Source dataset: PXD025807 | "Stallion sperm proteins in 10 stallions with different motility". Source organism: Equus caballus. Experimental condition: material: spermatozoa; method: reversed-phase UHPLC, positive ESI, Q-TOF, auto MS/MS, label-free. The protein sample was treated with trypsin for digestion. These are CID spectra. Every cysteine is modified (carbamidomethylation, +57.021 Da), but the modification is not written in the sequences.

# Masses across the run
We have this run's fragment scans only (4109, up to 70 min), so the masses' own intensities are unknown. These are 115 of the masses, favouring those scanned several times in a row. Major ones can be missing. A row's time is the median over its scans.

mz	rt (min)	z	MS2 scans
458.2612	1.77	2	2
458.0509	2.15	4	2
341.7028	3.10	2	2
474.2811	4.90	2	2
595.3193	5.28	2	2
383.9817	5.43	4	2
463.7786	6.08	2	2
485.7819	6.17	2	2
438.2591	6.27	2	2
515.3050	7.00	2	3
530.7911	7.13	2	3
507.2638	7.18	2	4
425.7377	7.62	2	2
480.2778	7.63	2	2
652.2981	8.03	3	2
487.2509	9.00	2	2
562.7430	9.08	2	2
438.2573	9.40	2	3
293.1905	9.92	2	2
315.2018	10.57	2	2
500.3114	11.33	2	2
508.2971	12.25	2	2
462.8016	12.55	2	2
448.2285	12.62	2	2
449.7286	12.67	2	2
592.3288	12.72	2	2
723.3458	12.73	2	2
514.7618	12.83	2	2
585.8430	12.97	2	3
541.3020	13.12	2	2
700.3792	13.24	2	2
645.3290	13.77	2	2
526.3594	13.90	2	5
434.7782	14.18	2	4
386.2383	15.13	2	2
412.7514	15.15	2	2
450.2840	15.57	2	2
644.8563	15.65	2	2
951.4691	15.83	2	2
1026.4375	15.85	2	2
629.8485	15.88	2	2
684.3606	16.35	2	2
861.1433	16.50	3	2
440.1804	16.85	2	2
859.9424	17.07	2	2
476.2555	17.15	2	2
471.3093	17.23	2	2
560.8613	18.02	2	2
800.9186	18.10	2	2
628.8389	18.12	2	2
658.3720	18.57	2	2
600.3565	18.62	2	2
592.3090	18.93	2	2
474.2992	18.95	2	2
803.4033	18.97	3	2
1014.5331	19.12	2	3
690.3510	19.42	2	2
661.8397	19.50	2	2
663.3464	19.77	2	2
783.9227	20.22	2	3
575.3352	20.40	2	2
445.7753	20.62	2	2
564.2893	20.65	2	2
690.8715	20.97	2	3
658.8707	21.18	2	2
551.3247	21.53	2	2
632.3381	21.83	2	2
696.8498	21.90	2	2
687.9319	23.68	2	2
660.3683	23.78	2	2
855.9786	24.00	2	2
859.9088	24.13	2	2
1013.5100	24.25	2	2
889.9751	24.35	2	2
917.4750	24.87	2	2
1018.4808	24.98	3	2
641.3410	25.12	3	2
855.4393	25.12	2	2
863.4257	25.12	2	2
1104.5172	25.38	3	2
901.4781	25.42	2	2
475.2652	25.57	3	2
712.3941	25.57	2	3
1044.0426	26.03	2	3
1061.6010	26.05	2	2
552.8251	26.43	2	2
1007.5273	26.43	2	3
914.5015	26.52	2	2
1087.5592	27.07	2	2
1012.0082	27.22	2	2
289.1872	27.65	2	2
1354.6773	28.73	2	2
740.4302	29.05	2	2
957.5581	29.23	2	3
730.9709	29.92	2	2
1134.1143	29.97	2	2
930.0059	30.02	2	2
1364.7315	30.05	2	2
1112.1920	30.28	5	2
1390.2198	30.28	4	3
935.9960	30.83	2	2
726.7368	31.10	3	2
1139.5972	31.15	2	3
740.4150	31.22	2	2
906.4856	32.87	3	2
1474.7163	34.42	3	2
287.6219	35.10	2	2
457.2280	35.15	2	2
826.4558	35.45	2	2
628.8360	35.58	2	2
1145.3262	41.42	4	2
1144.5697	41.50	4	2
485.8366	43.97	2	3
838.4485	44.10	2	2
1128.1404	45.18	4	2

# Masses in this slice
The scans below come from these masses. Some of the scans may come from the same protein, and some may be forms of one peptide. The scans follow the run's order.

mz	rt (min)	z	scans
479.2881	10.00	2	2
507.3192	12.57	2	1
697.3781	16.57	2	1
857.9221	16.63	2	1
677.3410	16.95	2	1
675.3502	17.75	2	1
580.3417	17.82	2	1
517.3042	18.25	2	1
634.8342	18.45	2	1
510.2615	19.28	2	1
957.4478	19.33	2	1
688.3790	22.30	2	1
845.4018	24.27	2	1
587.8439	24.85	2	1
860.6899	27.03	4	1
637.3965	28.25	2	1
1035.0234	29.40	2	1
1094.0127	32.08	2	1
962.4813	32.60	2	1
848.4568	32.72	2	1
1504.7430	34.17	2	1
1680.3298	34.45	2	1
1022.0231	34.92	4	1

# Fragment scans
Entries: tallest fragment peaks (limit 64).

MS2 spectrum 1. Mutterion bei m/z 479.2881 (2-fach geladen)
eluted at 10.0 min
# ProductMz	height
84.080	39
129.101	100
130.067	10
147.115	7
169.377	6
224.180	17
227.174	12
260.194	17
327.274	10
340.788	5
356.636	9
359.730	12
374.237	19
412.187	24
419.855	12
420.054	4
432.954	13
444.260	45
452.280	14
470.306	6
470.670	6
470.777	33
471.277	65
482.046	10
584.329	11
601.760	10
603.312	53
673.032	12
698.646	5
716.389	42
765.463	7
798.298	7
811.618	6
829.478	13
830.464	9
Candidates, best first:
- KLLNN[Deamidated]NIK, probability 0.90
- KLLN[Deamidated]NNIK, probability 0.10
The site of the modification is ambiguous.
Assigned peaks, assuming the first: 147.115: y(1)+ | 260.194: y(2)+ | 374.237: y(3)+ | 603.312: y(5)+ | 716.389: y(6)+ | 829.478: y(7)+ | 584.329: b(5)+ | 129.101: y(1)-H2O+ | 224.180: b(2)-H2O+ | 452.280: b(4)-NH3+ | 327.274: a(3)+ | 470.777: parent-NH3++ | 84.080: imm. K-NH3

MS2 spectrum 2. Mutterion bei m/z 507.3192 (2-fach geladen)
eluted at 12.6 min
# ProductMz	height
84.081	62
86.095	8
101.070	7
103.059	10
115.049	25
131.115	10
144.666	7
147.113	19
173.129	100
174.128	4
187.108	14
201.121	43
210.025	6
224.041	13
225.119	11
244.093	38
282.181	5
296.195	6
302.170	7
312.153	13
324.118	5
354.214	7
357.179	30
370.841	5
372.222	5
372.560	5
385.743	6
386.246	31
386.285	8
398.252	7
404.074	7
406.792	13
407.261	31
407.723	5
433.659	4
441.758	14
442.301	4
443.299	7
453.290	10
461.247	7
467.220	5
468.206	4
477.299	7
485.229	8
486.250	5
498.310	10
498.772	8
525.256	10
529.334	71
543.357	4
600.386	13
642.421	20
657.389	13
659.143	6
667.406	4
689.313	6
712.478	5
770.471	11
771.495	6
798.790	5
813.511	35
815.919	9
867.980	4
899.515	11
Candidates, best first:
- TVTIKVPQK, probability 0.60
Assigned peaks: 147.113: y(1)+ | 372.222: y(3)+ | 712.478: y(6)+ | 813.511: y(7)+ | 407.261: y(7)++ | 201.121: b(2)+ | 302.170: b(3)+ | 543.357: b(5)+ | 642.421: b(6)+ | 354.214: y(3)-H2O+ | 398.252: y(7)-H2O++ | 173.129: a(2)+ | 498.310: parent-H2O++ | 442.301: VTIK internal | 84.081: imm. K-NH3 | 86.095: imm. L/I | 101.070: imm. Q

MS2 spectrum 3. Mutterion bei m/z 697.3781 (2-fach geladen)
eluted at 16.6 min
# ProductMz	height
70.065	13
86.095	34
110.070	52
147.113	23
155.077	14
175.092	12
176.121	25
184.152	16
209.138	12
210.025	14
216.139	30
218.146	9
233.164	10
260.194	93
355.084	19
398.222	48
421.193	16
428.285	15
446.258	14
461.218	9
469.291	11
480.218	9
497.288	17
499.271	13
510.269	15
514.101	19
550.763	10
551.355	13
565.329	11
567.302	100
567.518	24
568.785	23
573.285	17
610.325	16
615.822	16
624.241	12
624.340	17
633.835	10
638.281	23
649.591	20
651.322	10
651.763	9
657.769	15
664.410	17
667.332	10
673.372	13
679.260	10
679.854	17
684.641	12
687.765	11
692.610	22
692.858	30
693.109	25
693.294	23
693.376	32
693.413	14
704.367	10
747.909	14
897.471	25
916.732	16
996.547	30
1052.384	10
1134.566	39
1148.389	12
Candidates, best first:
- FIHVSHLNADIK, probability 0.99
Assigned peaks: 147.113: y(1)+ | 260.194: y(2)+ | 446.258: y(4)+ | 897.471: y(8)+ | 996.547: y(9)+ | 567.302: y(10)++ | 398.222: b(3)+ | 497.288: b(4)+ | 510.269: b(9)++ | 1134.566: b(10)+ | 624.340: b(11)++ | 615.822: b(11)-NH3++ | 233.164: a(2)+ | 469.291: a(4)+ | 86.095: imm. L/I | 110.070: imm. H

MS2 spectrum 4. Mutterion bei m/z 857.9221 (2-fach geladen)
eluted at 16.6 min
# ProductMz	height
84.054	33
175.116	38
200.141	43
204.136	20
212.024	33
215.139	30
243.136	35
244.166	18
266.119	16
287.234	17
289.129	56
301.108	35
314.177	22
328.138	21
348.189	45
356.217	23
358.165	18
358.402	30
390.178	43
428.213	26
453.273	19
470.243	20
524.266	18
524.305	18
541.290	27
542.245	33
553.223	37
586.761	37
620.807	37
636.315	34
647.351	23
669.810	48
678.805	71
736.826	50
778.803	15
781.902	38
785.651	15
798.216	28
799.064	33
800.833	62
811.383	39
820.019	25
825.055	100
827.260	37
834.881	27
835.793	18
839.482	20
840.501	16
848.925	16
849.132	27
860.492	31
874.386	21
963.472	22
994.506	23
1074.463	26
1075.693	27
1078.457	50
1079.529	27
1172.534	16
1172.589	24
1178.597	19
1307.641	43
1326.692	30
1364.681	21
Candidates, best first:
- CKTFVSQSSDLSSLR, probability 0.90
Assigned peaks: 175.116: y(1)+ | 1079.529: y(10)+ | 1178.597: y(11)+ | 289.129: b(2)+ | 390.178: b(3)+ | 636.315: b(5)+ | 1307.641: y(12)-H2O+ | 848.925: parent-H2O++

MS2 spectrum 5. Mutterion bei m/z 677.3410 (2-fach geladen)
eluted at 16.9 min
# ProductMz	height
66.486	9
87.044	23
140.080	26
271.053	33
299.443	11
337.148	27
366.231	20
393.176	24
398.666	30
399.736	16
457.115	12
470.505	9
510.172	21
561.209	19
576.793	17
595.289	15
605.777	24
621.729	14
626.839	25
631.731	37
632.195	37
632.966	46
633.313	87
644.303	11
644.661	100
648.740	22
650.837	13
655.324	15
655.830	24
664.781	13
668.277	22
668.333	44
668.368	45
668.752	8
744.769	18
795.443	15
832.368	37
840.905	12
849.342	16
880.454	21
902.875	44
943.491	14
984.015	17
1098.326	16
Candidates, best first: unidentified

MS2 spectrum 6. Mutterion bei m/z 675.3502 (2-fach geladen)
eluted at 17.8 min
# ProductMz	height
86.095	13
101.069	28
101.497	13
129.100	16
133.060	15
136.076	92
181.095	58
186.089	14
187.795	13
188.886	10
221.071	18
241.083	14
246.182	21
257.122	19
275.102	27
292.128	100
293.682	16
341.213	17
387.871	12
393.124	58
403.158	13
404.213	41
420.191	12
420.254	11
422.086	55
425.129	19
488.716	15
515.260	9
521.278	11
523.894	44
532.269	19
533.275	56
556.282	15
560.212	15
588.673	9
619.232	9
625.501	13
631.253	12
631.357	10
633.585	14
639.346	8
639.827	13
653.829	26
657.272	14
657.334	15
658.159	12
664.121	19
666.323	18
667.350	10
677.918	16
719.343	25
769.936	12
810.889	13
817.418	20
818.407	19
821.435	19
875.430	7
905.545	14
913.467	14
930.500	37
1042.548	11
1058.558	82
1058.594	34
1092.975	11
Candidates, best first:
- YQQLWVQEQK, probability 0.90
Assigned peaks: 404.213: y(3)+ | 532.269: y(4)+ | 817.418: y(6)+ | 930.500: y(7)+ | 1058.558: y(8)+ | 292.128: b(2)+ | 420.191: b(3)+ | 533.275: b(4)+ | 719.343: b(5)+ | 818.407: b(6)+ | 129.100: y(1)-H2O+ | 913.467: y(7)-NH3+ | 521.278: y(8)-NH3++ | 275.102: b(2)-NH3+ | 403.158: b(3)-NH3+ | 515.260: b(4)-H2O+ | 257.122: QQ internal | 556.282: QQLW internal | 86.095: imm. L/I | 101.069: imm. Q | 136.076: imm. Y

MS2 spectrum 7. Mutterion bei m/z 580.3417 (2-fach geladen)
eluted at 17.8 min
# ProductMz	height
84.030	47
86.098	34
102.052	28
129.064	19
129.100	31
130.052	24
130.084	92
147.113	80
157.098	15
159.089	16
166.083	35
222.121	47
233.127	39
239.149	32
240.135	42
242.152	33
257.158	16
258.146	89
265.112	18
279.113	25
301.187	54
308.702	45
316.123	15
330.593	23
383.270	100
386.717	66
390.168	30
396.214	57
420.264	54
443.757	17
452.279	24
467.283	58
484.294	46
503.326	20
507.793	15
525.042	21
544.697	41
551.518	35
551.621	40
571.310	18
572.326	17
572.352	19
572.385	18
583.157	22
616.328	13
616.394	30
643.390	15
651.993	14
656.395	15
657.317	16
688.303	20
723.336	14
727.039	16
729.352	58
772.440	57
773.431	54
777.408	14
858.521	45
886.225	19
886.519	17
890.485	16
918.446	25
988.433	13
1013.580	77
Candidates, best first:
- IRLPYELQK, probability 0.98
Assigned peaks: 147.113: y(1)+ | 777.408: y(6)+ | 890.485: y(7)+ | 383.270: b(3)+ | 643.390: b(5)+ | 772.440: b(6)+ | 386.717: b(6)++ | 1013.580: b(8)+ | 130.084: y(1)-NH3+ | 257.158: y(2)-H2O+ | 258.146: y(2)-NH3+ | 86.098: imm. L/I

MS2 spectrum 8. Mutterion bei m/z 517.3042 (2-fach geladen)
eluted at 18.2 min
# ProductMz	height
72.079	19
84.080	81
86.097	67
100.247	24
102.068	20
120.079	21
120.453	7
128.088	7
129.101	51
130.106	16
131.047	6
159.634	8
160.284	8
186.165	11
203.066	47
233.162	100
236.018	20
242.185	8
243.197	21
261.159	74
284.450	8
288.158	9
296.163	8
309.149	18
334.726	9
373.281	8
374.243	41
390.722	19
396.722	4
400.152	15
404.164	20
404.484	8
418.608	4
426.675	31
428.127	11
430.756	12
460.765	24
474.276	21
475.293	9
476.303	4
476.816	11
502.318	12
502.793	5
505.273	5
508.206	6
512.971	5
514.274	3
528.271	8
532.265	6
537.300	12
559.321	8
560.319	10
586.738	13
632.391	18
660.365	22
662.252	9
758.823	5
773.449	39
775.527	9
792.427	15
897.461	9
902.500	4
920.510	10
Candidates, best first:
- LFLTGQVGAK, probability 0.98
Assigned peaks: 559.321: y(6)+ | 773.449: y(8)+ | 920.510: y(9)+ | 460.765: y(9)++ | 261.159: b(2)+ | 374.243: b(3)+ | 475.293: b(4)+ | 660.365: b(6)+ | 129.101: y(1)-H2O+ | 902.500: y(9)-H2O+ | 233.162: a(2)+ | 72.079: imm. V | 84.080: imm. K-NH3 | 86.097: imm. L/I | 120.079: imm. F

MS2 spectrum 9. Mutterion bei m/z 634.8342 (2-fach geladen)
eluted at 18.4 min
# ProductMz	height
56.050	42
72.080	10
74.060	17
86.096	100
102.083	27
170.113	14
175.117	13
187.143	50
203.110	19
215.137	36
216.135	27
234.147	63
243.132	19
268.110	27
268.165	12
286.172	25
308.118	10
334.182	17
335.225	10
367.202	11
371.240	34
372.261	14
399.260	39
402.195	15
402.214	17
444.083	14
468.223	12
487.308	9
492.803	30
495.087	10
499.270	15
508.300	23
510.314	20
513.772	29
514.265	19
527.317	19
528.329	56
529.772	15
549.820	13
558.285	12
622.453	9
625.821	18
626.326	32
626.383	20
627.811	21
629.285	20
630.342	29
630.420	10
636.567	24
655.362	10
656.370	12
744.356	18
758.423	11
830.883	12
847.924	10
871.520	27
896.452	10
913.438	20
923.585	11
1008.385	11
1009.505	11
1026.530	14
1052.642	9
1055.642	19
Candidates, best first:
- EILEEFHPVR, probability 0.99
Assigned peaks: 175.117: y(1)+ | 371.240: y(3)+ | 508.300: y(4)+ | 655.362: y(5)+ | 913.438: y(7)+ | 1026.530: y(8)+ | 513.772: y(8)++ | 243.132: b(2)+ | 1009.505: y(8)-NH3+ | 215.137: a(2)+ | 625.821: parent-H2O++ | 626.326: parent-NH3++ | 334.182: HPV internal | 72.080: imm. V | 86.096: imm. L/I

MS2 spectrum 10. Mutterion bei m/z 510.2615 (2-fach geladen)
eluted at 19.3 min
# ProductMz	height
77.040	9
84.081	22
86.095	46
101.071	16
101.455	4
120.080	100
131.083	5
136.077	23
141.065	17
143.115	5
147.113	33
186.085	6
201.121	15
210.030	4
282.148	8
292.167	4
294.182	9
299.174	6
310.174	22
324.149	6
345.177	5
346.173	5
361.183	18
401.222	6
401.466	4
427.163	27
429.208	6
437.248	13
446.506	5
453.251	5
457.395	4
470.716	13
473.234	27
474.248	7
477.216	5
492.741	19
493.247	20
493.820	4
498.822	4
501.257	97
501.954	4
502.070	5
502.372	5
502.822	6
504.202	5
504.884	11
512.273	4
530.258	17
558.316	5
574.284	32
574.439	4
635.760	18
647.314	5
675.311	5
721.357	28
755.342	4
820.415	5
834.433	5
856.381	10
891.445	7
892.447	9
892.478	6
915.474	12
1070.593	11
Candidates, best first:
- QGLFTYYK, probability 0.99
Assigned peaks: 147.113: y(1)+ | 310.174: y(2)+ | 473.234: y(3)+ | 574.284: y(4)+ | 721.357: y(5)+ | 361.183: y(5)++ | 834.433: y(6)+ | 891.445: y(7)+ | 186.085: b(2)+ | 299.174: b(3)+ | 282.148: b(3)-NH3+ | 429.208: b(4)-NH3+ | 530.258: b(5)-NH3+ | 856.381: b(7)-NH3+ | 101.071: a(1)+ | 501.257: parent-H2O++ | 84.081: imm. K-NH3 | 86.095: imm. L/I | 120.080: imm. F | 136.077: imm. Y

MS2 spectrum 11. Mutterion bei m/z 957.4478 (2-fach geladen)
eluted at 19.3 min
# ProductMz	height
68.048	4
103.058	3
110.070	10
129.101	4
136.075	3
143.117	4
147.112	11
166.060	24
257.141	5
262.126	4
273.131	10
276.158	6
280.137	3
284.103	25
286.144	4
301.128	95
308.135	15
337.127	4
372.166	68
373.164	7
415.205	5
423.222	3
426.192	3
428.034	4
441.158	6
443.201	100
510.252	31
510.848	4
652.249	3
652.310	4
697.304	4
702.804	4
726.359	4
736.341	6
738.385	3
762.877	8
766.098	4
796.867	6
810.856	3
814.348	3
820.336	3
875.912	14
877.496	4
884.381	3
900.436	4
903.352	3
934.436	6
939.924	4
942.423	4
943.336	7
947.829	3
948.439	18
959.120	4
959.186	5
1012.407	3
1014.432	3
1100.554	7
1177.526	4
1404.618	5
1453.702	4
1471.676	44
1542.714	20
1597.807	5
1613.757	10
Candidates, best first:
- YHAAPCNSIYNISFEK, probability 0.99
Assigned peaks: 147.112: y(1)+ | 276.158: y(2)+ | 423.222: y(3)+ | 510.252: y(4)+ | 900.436: y(7)+ | 1100.554: y(9)+ | 1471.676: y(12)+ | 736.341: y(12)++ | 1542.714: y(13)+ | 1613.757: y(14)+ | 875.912: y(15)++ | 301.128: b(2)+ | 372.166: b(3)+ | 443.201: b(4)+ | 1014.432: b(9)+ | 1177.526: b(10)+ | 1404.618: b(12)+ | 702.804: b(12)++ | 884.381: b(15)++ | 129.101: y(1)-H2O+ | 810.856: b(14)-H2O++ | 273.131: a(2)+ | 415.205: a(4)+ | 948.439: parent-H2O++ | 280.137: HAA internal | 110.070: imm. H | 136.075: imm. Y

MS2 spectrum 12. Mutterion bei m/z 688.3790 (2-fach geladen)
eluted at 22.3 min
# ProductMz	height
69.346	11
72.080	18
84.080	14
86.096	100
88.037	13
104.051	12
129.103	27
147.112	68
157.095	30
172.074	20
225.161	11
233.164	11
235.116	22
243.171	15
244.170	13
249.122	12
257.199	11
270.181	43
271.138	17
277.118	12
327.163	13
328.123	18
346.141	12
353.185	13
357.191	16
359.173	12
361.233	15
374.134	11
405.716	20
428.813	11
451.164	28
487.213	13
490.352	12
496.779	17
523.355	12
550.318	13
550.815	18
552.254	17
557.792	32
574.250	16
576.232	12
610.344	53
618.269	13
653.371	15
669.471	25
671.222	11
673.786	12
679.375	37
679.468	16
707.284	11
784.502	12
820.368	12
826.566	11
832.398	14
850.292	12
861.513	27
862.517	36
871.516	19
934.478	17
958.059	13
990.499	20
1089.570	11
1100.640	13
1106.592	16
Candidates, best first:
- EFDLSDPLALKK, probability 0.90
Assigned peaks: 147.112: y(1)+ | 669.471: y(6)+ | 784.502: y(7)+ | 871.516: y(8)+ | 550.318: y(10)++ | 277.118: b(2)+ | 707.284: b(6)+ | 129.103: y(1)-H2O+ | 257.199: y(2)-H2O+ | 374.134: b(3)-H2O+ | 487.213: b(4)-H2O+ | 574.250: b(5)-H2O+ | 249.122: a(2)+ | 679.375: parent-H2O++ | 84.080: imm. K-NH3 | 86.096: imm. L/I

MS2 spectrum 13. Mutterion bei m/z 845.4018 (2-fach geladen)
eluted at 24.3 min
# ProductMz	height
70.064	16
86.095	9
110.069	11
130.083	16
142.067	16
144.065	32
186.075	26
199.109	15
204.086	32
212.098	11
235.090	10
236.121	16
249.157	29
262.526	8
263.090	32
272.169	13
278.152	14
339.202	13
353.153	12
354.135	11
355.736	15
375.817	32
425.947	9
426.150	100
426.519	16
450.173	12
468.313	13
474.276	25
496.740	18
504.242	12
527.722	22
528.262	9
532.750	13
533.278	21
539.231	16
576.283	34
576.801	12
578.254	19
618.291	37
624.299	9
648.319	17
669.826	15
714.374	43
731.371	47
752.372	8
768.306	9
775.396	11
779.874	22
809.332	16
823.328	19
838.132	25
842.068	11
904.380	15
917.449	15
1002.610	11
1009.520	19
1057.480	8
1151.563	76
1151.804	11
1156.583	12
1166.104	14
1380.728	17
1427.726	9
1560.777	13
Candidates, best first:
- MMYIPHWINPEMK, probability 0.99
Assigned peaks: 278.152: y(2)+ | 504.242: y(4)+ | 618.291: y(5)+ | 731.371: y(6)+ | 917.449: y(7)+ | 1151.563: y(9)+ | 576.283: y(9)++ | 1427.726: y(11)+ | 779.874: y(12)++ | 263.090: b(2)+ | 426.150: b(3)+ | 539.231: b(4)+ | 130.083: y(1)-NH3+ | 235.090: a(2)+ | 648.319: PHWIN internal | 70.064: imm. P | 86.095: imm. L/I | 110.069: imm. H

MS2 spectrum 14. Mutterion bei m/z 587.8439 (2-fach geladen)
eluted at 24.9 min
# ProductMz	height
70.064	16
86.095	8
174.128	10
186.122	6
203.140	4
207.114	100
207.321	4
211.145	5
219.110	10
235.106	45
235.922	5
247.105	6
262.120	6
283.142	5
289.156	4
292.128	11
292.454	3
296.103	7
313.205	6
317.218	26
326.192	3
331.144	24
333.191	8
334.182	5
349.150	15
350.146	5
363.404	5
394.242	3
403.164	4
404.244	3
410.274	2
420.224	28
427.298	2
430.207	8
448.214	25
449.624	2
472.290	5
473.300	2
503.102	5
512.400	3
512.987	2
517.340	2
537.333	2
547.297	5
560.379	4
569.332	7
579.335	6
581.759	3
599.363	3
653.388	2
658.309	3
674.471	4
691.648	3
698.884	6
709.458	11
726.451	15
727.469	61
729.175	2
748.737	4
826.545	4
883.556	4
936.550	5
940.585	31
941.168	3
Candidates, best first:
- SFGGVPLISLGK, probability 0.99
Assigned peaks: 317.218: y(3)+ | 404.244: y(4)+ | 517.340: y(5)+ | 727.469: y(7)+ | 826.545: y(8)+ | 883.556: y(9)+ | 940.585: y(10)+ | 235.106: b(2)+ | 292.128: b(3)+ | 349.150: b(4)+ | 448.214: b(5)+ | 186.122: y(2)-H2O+ | 709.458: y(7)-H2O+ | 331.144: b(4)-H2O+ | 430.207: b(5)-H2O+ | 207.114: a(2)+ | 420.224: a(5)+ | 579.335: parent-NH3++ | 211.145: PL internal | 262.120: FGG internal | 70.064: imm. P | 86.095: imm. L/I

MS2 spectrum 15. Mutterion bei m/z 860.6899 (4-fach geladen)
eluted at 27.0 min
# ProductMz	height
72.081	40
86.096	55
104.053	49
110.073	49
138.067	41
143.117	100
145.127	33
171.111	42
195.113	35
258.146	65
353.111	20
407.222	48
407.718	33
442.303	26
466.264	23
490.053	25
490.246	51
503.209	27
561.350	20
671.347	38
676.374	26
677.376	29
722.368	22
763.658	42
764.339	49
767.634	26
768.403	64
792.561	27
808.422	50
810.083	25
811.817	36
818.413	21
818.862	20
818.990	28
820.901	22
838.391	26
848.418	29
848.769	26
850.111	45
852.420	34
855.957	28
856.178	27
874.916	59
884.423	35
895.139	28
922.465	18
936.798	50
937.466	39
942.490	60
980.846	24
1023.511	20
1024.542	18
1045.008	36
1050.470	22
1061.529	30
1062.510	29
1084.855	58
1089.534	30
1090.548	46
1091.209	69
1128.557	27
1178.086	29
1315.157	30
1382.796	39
Candidates, best first:
- GLSDELALVDLDEGRLRGETMDLQHGSPFLR, probability 0.60
Assigned peaks: 676.374: y(6)+ | 407.222: y(7)++ | 942.490: y(25)+++ | 1061.529: y(28)+++ | 1090.548: y(29)+++ | 171.111: b(2)+ | 258.146: b(3)+ | 143.117: a(2)+ | 856.178: parent-H2O++++ | 72.081: imm. V | 86.096: imm. L/I | 104.053: imm. M | 110.073: imm. H

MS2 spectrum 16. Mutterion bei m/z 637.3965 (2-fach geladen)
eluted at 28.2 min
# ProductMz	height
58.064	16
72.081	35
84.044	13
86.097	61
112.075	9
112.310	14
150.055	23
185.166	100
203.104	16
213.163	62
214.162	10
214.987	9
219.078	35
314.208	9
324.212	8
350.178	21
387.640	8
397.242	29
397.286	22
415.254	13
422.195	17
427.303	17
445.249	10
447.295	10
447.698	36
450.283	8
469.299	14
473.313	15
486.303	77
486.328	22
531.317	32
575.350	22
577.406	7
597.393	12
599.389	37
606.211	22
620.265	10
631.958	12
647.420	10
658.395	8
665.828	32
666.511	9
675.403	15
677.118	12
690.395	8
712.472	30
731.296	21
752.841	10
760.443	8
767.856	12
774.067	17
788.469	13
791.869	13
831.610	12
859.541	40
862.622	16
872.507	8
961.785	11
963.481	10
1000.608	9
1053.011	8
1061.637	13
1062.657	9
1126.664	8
Candidates, best first:
- VITTFLLPLTR, probability 0.99
Assigned peaks: 486.303: y(4)+ | 599.389: y(5)+ | 712.472: y(6)+ | 859.541: y(7)+ | 1061.637: y(9)+ | 531.317: y(9)++ | 213.163: b(2)+ | 314.208: b(3)+ | 415.254: b(4)+ | 675.403: b(6)+ | 397.242: b(4)-H2O+ | 185.166: a(2)+ | 203.104: TT internal | 72.081: imm. V | 86.097: imm. L/I

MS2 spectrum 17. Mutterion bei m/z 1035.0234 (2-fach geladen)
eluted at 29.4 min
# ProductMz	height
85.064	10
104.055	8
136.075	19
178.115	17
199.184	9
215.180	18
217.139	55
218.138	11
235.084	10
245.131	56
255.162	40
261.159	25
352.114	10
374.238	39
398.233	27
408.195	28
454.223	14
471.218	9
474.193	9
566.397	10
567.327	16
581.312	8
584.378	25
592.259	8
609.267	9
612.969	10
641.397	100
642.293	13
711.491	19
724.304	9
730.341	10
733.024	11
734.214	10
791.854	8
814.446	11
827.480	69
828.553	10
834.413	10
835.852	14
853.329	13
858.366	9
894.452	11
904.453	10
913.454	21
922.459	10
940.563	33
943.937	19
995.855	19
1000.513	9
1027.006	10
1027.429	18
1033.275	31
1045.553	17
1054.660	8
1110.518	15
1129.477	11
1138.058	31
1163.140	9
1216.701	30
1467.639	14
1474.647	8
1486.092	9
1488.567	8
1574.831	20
Candidates, best first:
- MLYSNDEYLIWGPLINK, probability 0.99
Assigned peaks: 261.159: y(2)+ | 374.238: y(3)+ | 584.378: y(5)+ | 641.397: y(6)+ | 827.480: y(7)+ | 940.563: y(8)+ | 1216.701: y(10)+ | 1574.831: y(13)+ | 245.131: b(2)+ | 408.195: b(3)+ | 609.267: b(5)+ | 724.304: b(6)+ | 853.329: b(7)+ | 1129.477: b(9)+ | 904.453: y(15)-NH3++ | 1467.639: b(12)-H2O+ | 217.139: a(2)+ | 104.055: imm. M | 136.075: imm. Y

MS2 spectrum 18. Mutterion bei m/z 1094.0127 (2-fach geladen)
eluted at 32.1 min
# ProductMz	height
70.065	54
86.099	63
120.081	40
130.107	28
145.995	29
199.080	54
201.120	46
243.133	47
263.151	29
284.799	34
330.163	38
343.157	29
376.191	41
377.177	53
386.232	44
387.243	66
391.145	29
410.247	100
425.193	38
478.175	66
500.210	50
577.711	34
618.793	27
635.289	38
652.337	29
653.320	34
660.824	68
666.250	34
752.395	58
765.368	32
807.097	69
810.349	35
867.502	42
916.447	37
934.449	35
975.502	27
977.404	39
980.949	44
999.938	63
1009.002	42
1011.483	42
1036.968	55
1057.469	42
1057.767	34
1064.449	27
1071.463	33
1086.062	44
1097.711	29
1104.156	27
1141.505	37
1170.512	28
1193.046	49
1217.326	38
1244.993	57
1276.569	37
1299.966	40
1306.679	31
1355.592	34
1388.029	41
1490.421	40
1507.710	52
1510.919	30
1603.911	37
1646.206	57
Candidates, best first:
- SSSEIDDIETVIN[Deamidated]MLYNSR, probability 0.20
- SSSEIDDIETVINMLYN[Deamidated]SR, probability 0.10
The site of the modification is ambiguous.
Assigned peaks, assuming the first: 376.191: y(3)+ | 652.337: y(5)+ | 1011.483: y(8)+ | 391.145: b(4)+ | 765.368: y(6)-H2O+ | 86.099: imm. L/I

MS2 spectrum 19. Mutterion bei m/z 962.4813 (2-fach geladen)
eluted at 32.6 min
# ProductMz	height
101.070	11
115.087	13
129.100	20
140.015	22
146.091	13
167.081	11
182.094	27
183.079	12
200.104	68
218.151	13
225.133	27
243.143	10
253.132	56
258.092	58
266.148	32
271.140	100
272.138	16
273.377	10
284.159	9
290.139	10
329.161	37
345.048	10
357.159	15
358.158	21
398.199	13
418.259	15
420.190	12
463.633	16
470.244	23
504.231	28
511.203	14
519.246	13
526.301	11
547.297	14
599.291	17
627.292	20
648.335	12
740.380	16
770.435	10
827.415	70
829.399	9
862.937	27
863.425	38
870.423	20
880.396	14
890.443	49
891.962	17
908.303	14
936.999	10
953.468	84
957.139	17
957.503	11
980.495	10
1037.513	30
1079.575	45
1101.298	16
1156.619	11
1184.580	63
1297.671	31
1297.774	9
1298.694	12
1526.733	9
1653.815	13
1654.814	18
Candidates, best first:
- QAAPCVLFFDELDSIAK, probability 0.99
Assigned peaks: 218.151: y(2)+ | 418.259: y(4)+ | 890.443: y(8)+ | 1037.513: y(9)+ | 1184.580: y(10)+ | 1297.671: y(11)+ | 1653.815: y(14)+ | 827.415: y(14)++ | 862.937: y(15)++ | 200.104: b(2)+ | 271.140: b(3)+ | 627.292: b(6)+ | 740.380: b(7)+ | 182.094: b(2)-H2O+ | 183.079: b(2)-NH3+ | 253.132: b(3)-H2O+ | 511.203: b(5)-NH3+ | 870.423: b(8)-NH3+ | 101.070: a(1)+ | 243.143: a(3)+ | 953.468: parent-H2O++ | 258.092: PC internal | 357.159: PCV internal | 358.158: DEL internal | 470.244: PCVL internal | 1654.814: y(14)+ M+1

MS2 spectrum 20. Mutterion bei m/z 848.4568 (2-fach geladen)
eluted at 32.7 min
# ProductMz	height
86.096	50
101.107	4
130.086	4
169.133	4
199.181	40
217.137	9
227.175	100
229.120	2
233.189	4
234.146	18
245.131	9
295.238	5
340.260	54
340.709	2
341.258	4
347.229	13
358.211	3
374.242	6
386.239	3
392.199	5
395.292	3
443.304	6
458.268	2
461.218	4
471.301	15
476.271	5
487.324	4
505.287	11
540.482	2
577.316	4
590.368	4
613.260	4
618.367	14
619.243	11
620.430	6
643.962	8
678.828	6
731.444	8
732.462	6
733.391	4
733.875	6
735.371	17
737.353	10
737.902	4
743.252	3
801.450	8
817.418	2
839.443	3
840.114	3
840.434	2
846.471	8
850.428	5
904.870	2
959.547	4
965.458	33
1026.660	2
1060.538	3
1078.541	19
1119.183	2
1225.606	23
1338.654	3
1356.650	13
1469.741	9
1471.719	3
Candidates, best first:
- ILLMFLDICTELSK, probability 0.99
Assigned peaks: 234.146: y(2)+ | 347.229: y(3)+ | 476.271: y(4)+ | 577.316: y(5)+ | 737.353: y(6)+ | 850.428: y(7)+ | 965.458: y(8)+ | 1078.541: y(9)+ | 1225.606: y(10)+ | 1356.650: y(11)+ | 678.828: y(11)++ | 1469.741: y(12)+ | 735.371: y(12)++ | 227.175: b(2)+ | 340.260: b(3)+ | 471.301: b(4)+ | 618.367: b(5)+ | 731.444: b(6)+ | 846.471: b(7)+ | 959.547: b(8)+ | 130.086: y(1)-NH3+ | 458.268: y(4)-H2O+ | 1060.538: y(9)-H2O+ | 1338.654: y(11)-H2O+ | 199.181: a(2)+ | 443.304: a(4)+ | 590.368: a(5)+ | 839.443: parent-H2O++ | 217.137: LM-CO internal | 229.120: LD internal | 245.131: LM internal | 392.199: LMF internal | 86.096: imm. L/I | 101.107: imm. K

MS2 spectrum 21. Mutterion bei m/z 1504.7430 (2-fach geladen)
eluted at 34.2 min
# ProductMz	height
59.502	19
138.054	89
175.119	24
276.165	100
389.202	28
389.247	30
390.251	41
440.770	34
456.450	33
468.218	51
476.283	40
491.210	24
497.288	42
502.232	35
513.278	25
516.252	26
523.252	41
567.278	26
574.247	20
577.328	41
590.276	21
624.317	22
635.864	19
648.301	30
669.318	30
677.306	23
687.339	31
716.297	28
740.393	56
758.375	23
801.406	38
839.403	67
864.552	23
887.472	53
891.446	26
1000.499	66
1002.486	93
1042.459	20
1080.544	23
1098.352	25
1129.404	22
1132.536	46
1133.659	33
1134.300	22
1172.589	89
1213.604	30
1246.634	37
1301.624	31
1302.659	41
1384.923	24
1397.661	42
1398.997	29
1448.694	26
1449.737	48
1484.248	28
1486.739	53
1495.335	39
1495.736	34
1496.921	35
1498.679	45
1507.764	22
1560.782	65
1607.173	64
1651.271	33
Candidates, best first:
- TLSSSTQANLEIDSLFEGIDFYTSITR, probability 0.99
Assigned peaks: 175.119: y(1)+ | 276.165: y(2)+ | 389.247: y(3)+ | 476.283: y(4)+ | 577.328: y(5)+ | 740.393: y(6)+ | 887.472: y(7)+ | 1002.486: y(8)+ | 1172.589: y(10)+ | 1301.624: y(11)+ | 1448.694: y(12)+ | 1397.661: y(25)++ | 389.202: b(4)+ | 1132.536: b(11)+ | 1560.782: b(15)+ | 687.339: b(7)-H2O+ | 758.375: b(8)-H2O+ | 1495.736: parent-H2O++

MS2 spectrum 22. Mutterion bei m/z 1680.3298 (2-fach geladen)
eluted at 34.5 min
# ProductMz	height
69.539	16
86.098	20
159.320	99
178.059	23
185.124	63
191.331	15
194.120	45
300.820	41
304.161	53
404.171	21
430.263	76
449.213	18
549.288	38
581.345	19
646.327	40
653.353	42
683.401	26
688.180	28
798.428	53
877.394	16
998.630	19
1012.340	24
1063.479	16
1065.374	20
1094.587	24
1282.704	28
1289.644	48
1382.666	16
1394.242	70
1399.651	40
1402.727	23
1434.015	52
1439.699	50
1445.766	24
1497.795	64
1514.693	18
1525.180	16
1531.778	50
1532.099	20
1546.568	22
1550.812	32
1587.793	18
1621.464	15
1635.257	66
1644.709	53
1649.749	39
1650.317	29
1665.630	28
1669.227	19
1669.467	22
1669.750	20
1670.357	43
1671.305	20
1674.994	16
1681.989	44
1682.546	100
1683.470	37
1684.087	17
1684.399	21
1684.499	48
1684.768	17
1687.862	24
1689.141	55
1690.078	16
Candidates, best first:
- LADLCTGLQGFLIFHSFGGGTGSGFASLLMER, probability 0.60
Assigned peaks: 304.161: y(2)+ | 1382.666: y(14)+ | 1439.699: y(15)+ | 185.124: b(2)+ | 1289.644: b(12)+ | 1402.727: b(13)+ | 1531.778: b(14)-H2O+ | 1671.305: parent-H2O++ | 86.098: imm. L/I

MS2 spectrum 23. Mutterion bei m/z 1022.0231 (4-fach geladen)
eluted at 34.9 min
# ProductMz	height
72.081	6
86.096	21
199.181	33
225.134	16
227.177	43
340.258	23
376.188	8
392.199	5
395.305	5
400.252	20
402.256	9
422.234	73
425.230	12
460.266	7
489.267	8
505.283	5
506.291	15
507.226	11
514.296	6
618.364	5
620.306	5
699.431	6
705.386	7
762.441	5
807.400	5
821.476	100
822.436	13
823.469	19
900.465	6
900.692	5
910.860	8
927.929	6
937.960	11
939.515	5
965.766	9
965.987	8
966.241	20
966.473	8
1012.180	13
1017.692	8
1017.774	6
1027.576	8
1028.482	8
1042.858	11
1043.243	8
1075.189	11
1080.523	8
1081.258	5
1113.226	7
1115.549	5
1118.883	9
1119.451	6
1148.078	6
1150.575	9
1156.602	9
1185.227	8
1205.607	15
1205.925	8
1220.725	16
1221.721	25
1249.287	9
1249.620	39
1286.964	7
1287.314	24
Relative to scan 20, the neutral mass is about 2389.16 Da heavier. Shared peaks include scan 20's b(2)+, b(3)+ and b(5)+.
Candidates, best first:
- ILLMFLDICTELSKLCQHFEALHSGTPVTNNLLEK, probability 0.90
Assigned peaks: 1027.576: y(9)+ | 514.296: y(9)++ | 705.386: y(13)++ | 1148.078: y(20)++ | 1042.858: y(27)+++ | 1118.883: y(29)+++ | 1156.602: y(30)+++ | 1205.607: y(31)+++ | 1249.287: y(32)+++ | 1286.964: y(33)+++ | 227.177: b(2)+ | 340.258: b(3)+ | 618.364: b(5)+ | 505.283: y(9)-H2O++ | 199.181: a(2)+ | 1017.774: parent-NH3++++ | 376.188: FLD internal | 392.199: LMF internal | 507.226: MFLD internal | 72.081: imm. V | 86.096: imm. L/I

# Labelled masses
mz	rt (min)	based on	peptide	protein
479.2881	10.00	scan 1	KLLNN[Deamidated]NIK (site uncertain)	SPESP1
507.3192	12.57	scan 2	TVTIKVPQK (uncertain)	-
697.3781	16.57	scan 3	FIHVSHLNADIK	NADH dehydrogenase [ubiquinone] 1 alpha subcomplex subunit 9, mitochondrial (K9K273)
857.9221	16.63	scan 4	CKTFVSQSSDLSSLR	SPACA9
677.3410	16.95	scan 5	unlabelled	-
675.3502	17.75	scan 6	YQQLWVQEQK	CFAP77
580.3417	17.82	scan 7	IRLPYELQK	HSPA4L
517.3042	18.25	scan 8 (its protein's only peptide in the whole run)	LFLTGQVGAK	GLB1L (rests on one peptide)
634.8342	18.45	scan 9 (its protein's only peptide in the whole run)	EILEEFHPVR	NDUFC2 (rests on one peptide)
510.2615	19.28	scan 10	QGLFTYYK	Metalloproteinase inhibitor 2 (A0A3Q2H3B8)
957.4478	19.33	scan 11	YHAAPCNSIYNISFEK	ZPBP
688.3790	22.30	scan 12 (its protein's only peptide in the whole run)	EFDLSDPLALKK	RIBC2 (rests on one peptide)
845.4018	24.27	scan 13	MMYIPHWINPEMK	SPATA31-like domain-containing protein (A0A5F5PL06)
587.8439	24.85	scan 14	SFGGVPLISLGK	NADH dehydrogenase [ubiquinone] 1 alpha subcomplex subunit 9, mitochondrial (K9K273)
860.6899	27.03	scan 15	GLSDELALVDLDEGRLRGETMDLQHGSPFLR (uncertain)	LDHAL6B, if the peptide is right
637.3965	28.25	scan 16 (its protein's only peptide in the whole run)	VITTFLLPLTR	EFCAB6 (rests on one peptide)
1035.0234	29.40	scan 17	MLYSNDEYLIWGPLINK	Metalloproteinase inhibitor 2 (A0A3Q2H3B8)
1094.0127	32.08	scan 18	SSSEIDDIETVIN[Deamidated]MLYNSR (only a guess)	SPESP1, if the peptide is right
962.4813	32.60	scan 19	QAAPCVLFFDELDSIAK	VCP
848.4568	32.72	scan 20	ILLMFLDICTELSK	SPACA9
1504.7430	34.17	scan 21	TLSSSTQANLEIDSLFEGIDFYTSITR	HSPA1L
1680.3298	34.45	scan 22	LADLCTGLQGFLIFHSFGGGTGSGFASLLMER (uncertain)	Tubulin alpha chain (A0A3Q2HH45), if the peptide is right
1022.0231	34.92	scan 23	ILLMFLDICTELSKLCQHFEALHSGTPVTNNLLEK	SPACA9

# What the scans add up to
- Scans 3 and 14: 2 peptides of NADH dehydrogenase [ubiquinone] 1 alpha subcomplex subunit 9, mitochondrial (K9K273). These scans cover residues 164-175 and 222-233 of its 377 residues.
- Scans 4, 20 and 23: 3 peptides of Sperm acrosome associated 9 (SPACA9, A0A5F5Q2M0). These scans cover residues 65-114 of its 168 residues.
- Scans 10 and 17: 2 peptides of Metalloproteinase inhibitor 2 (A0A3Q2H3B8). These scans cover residues 91-107 and 129-136 of its 197 residues.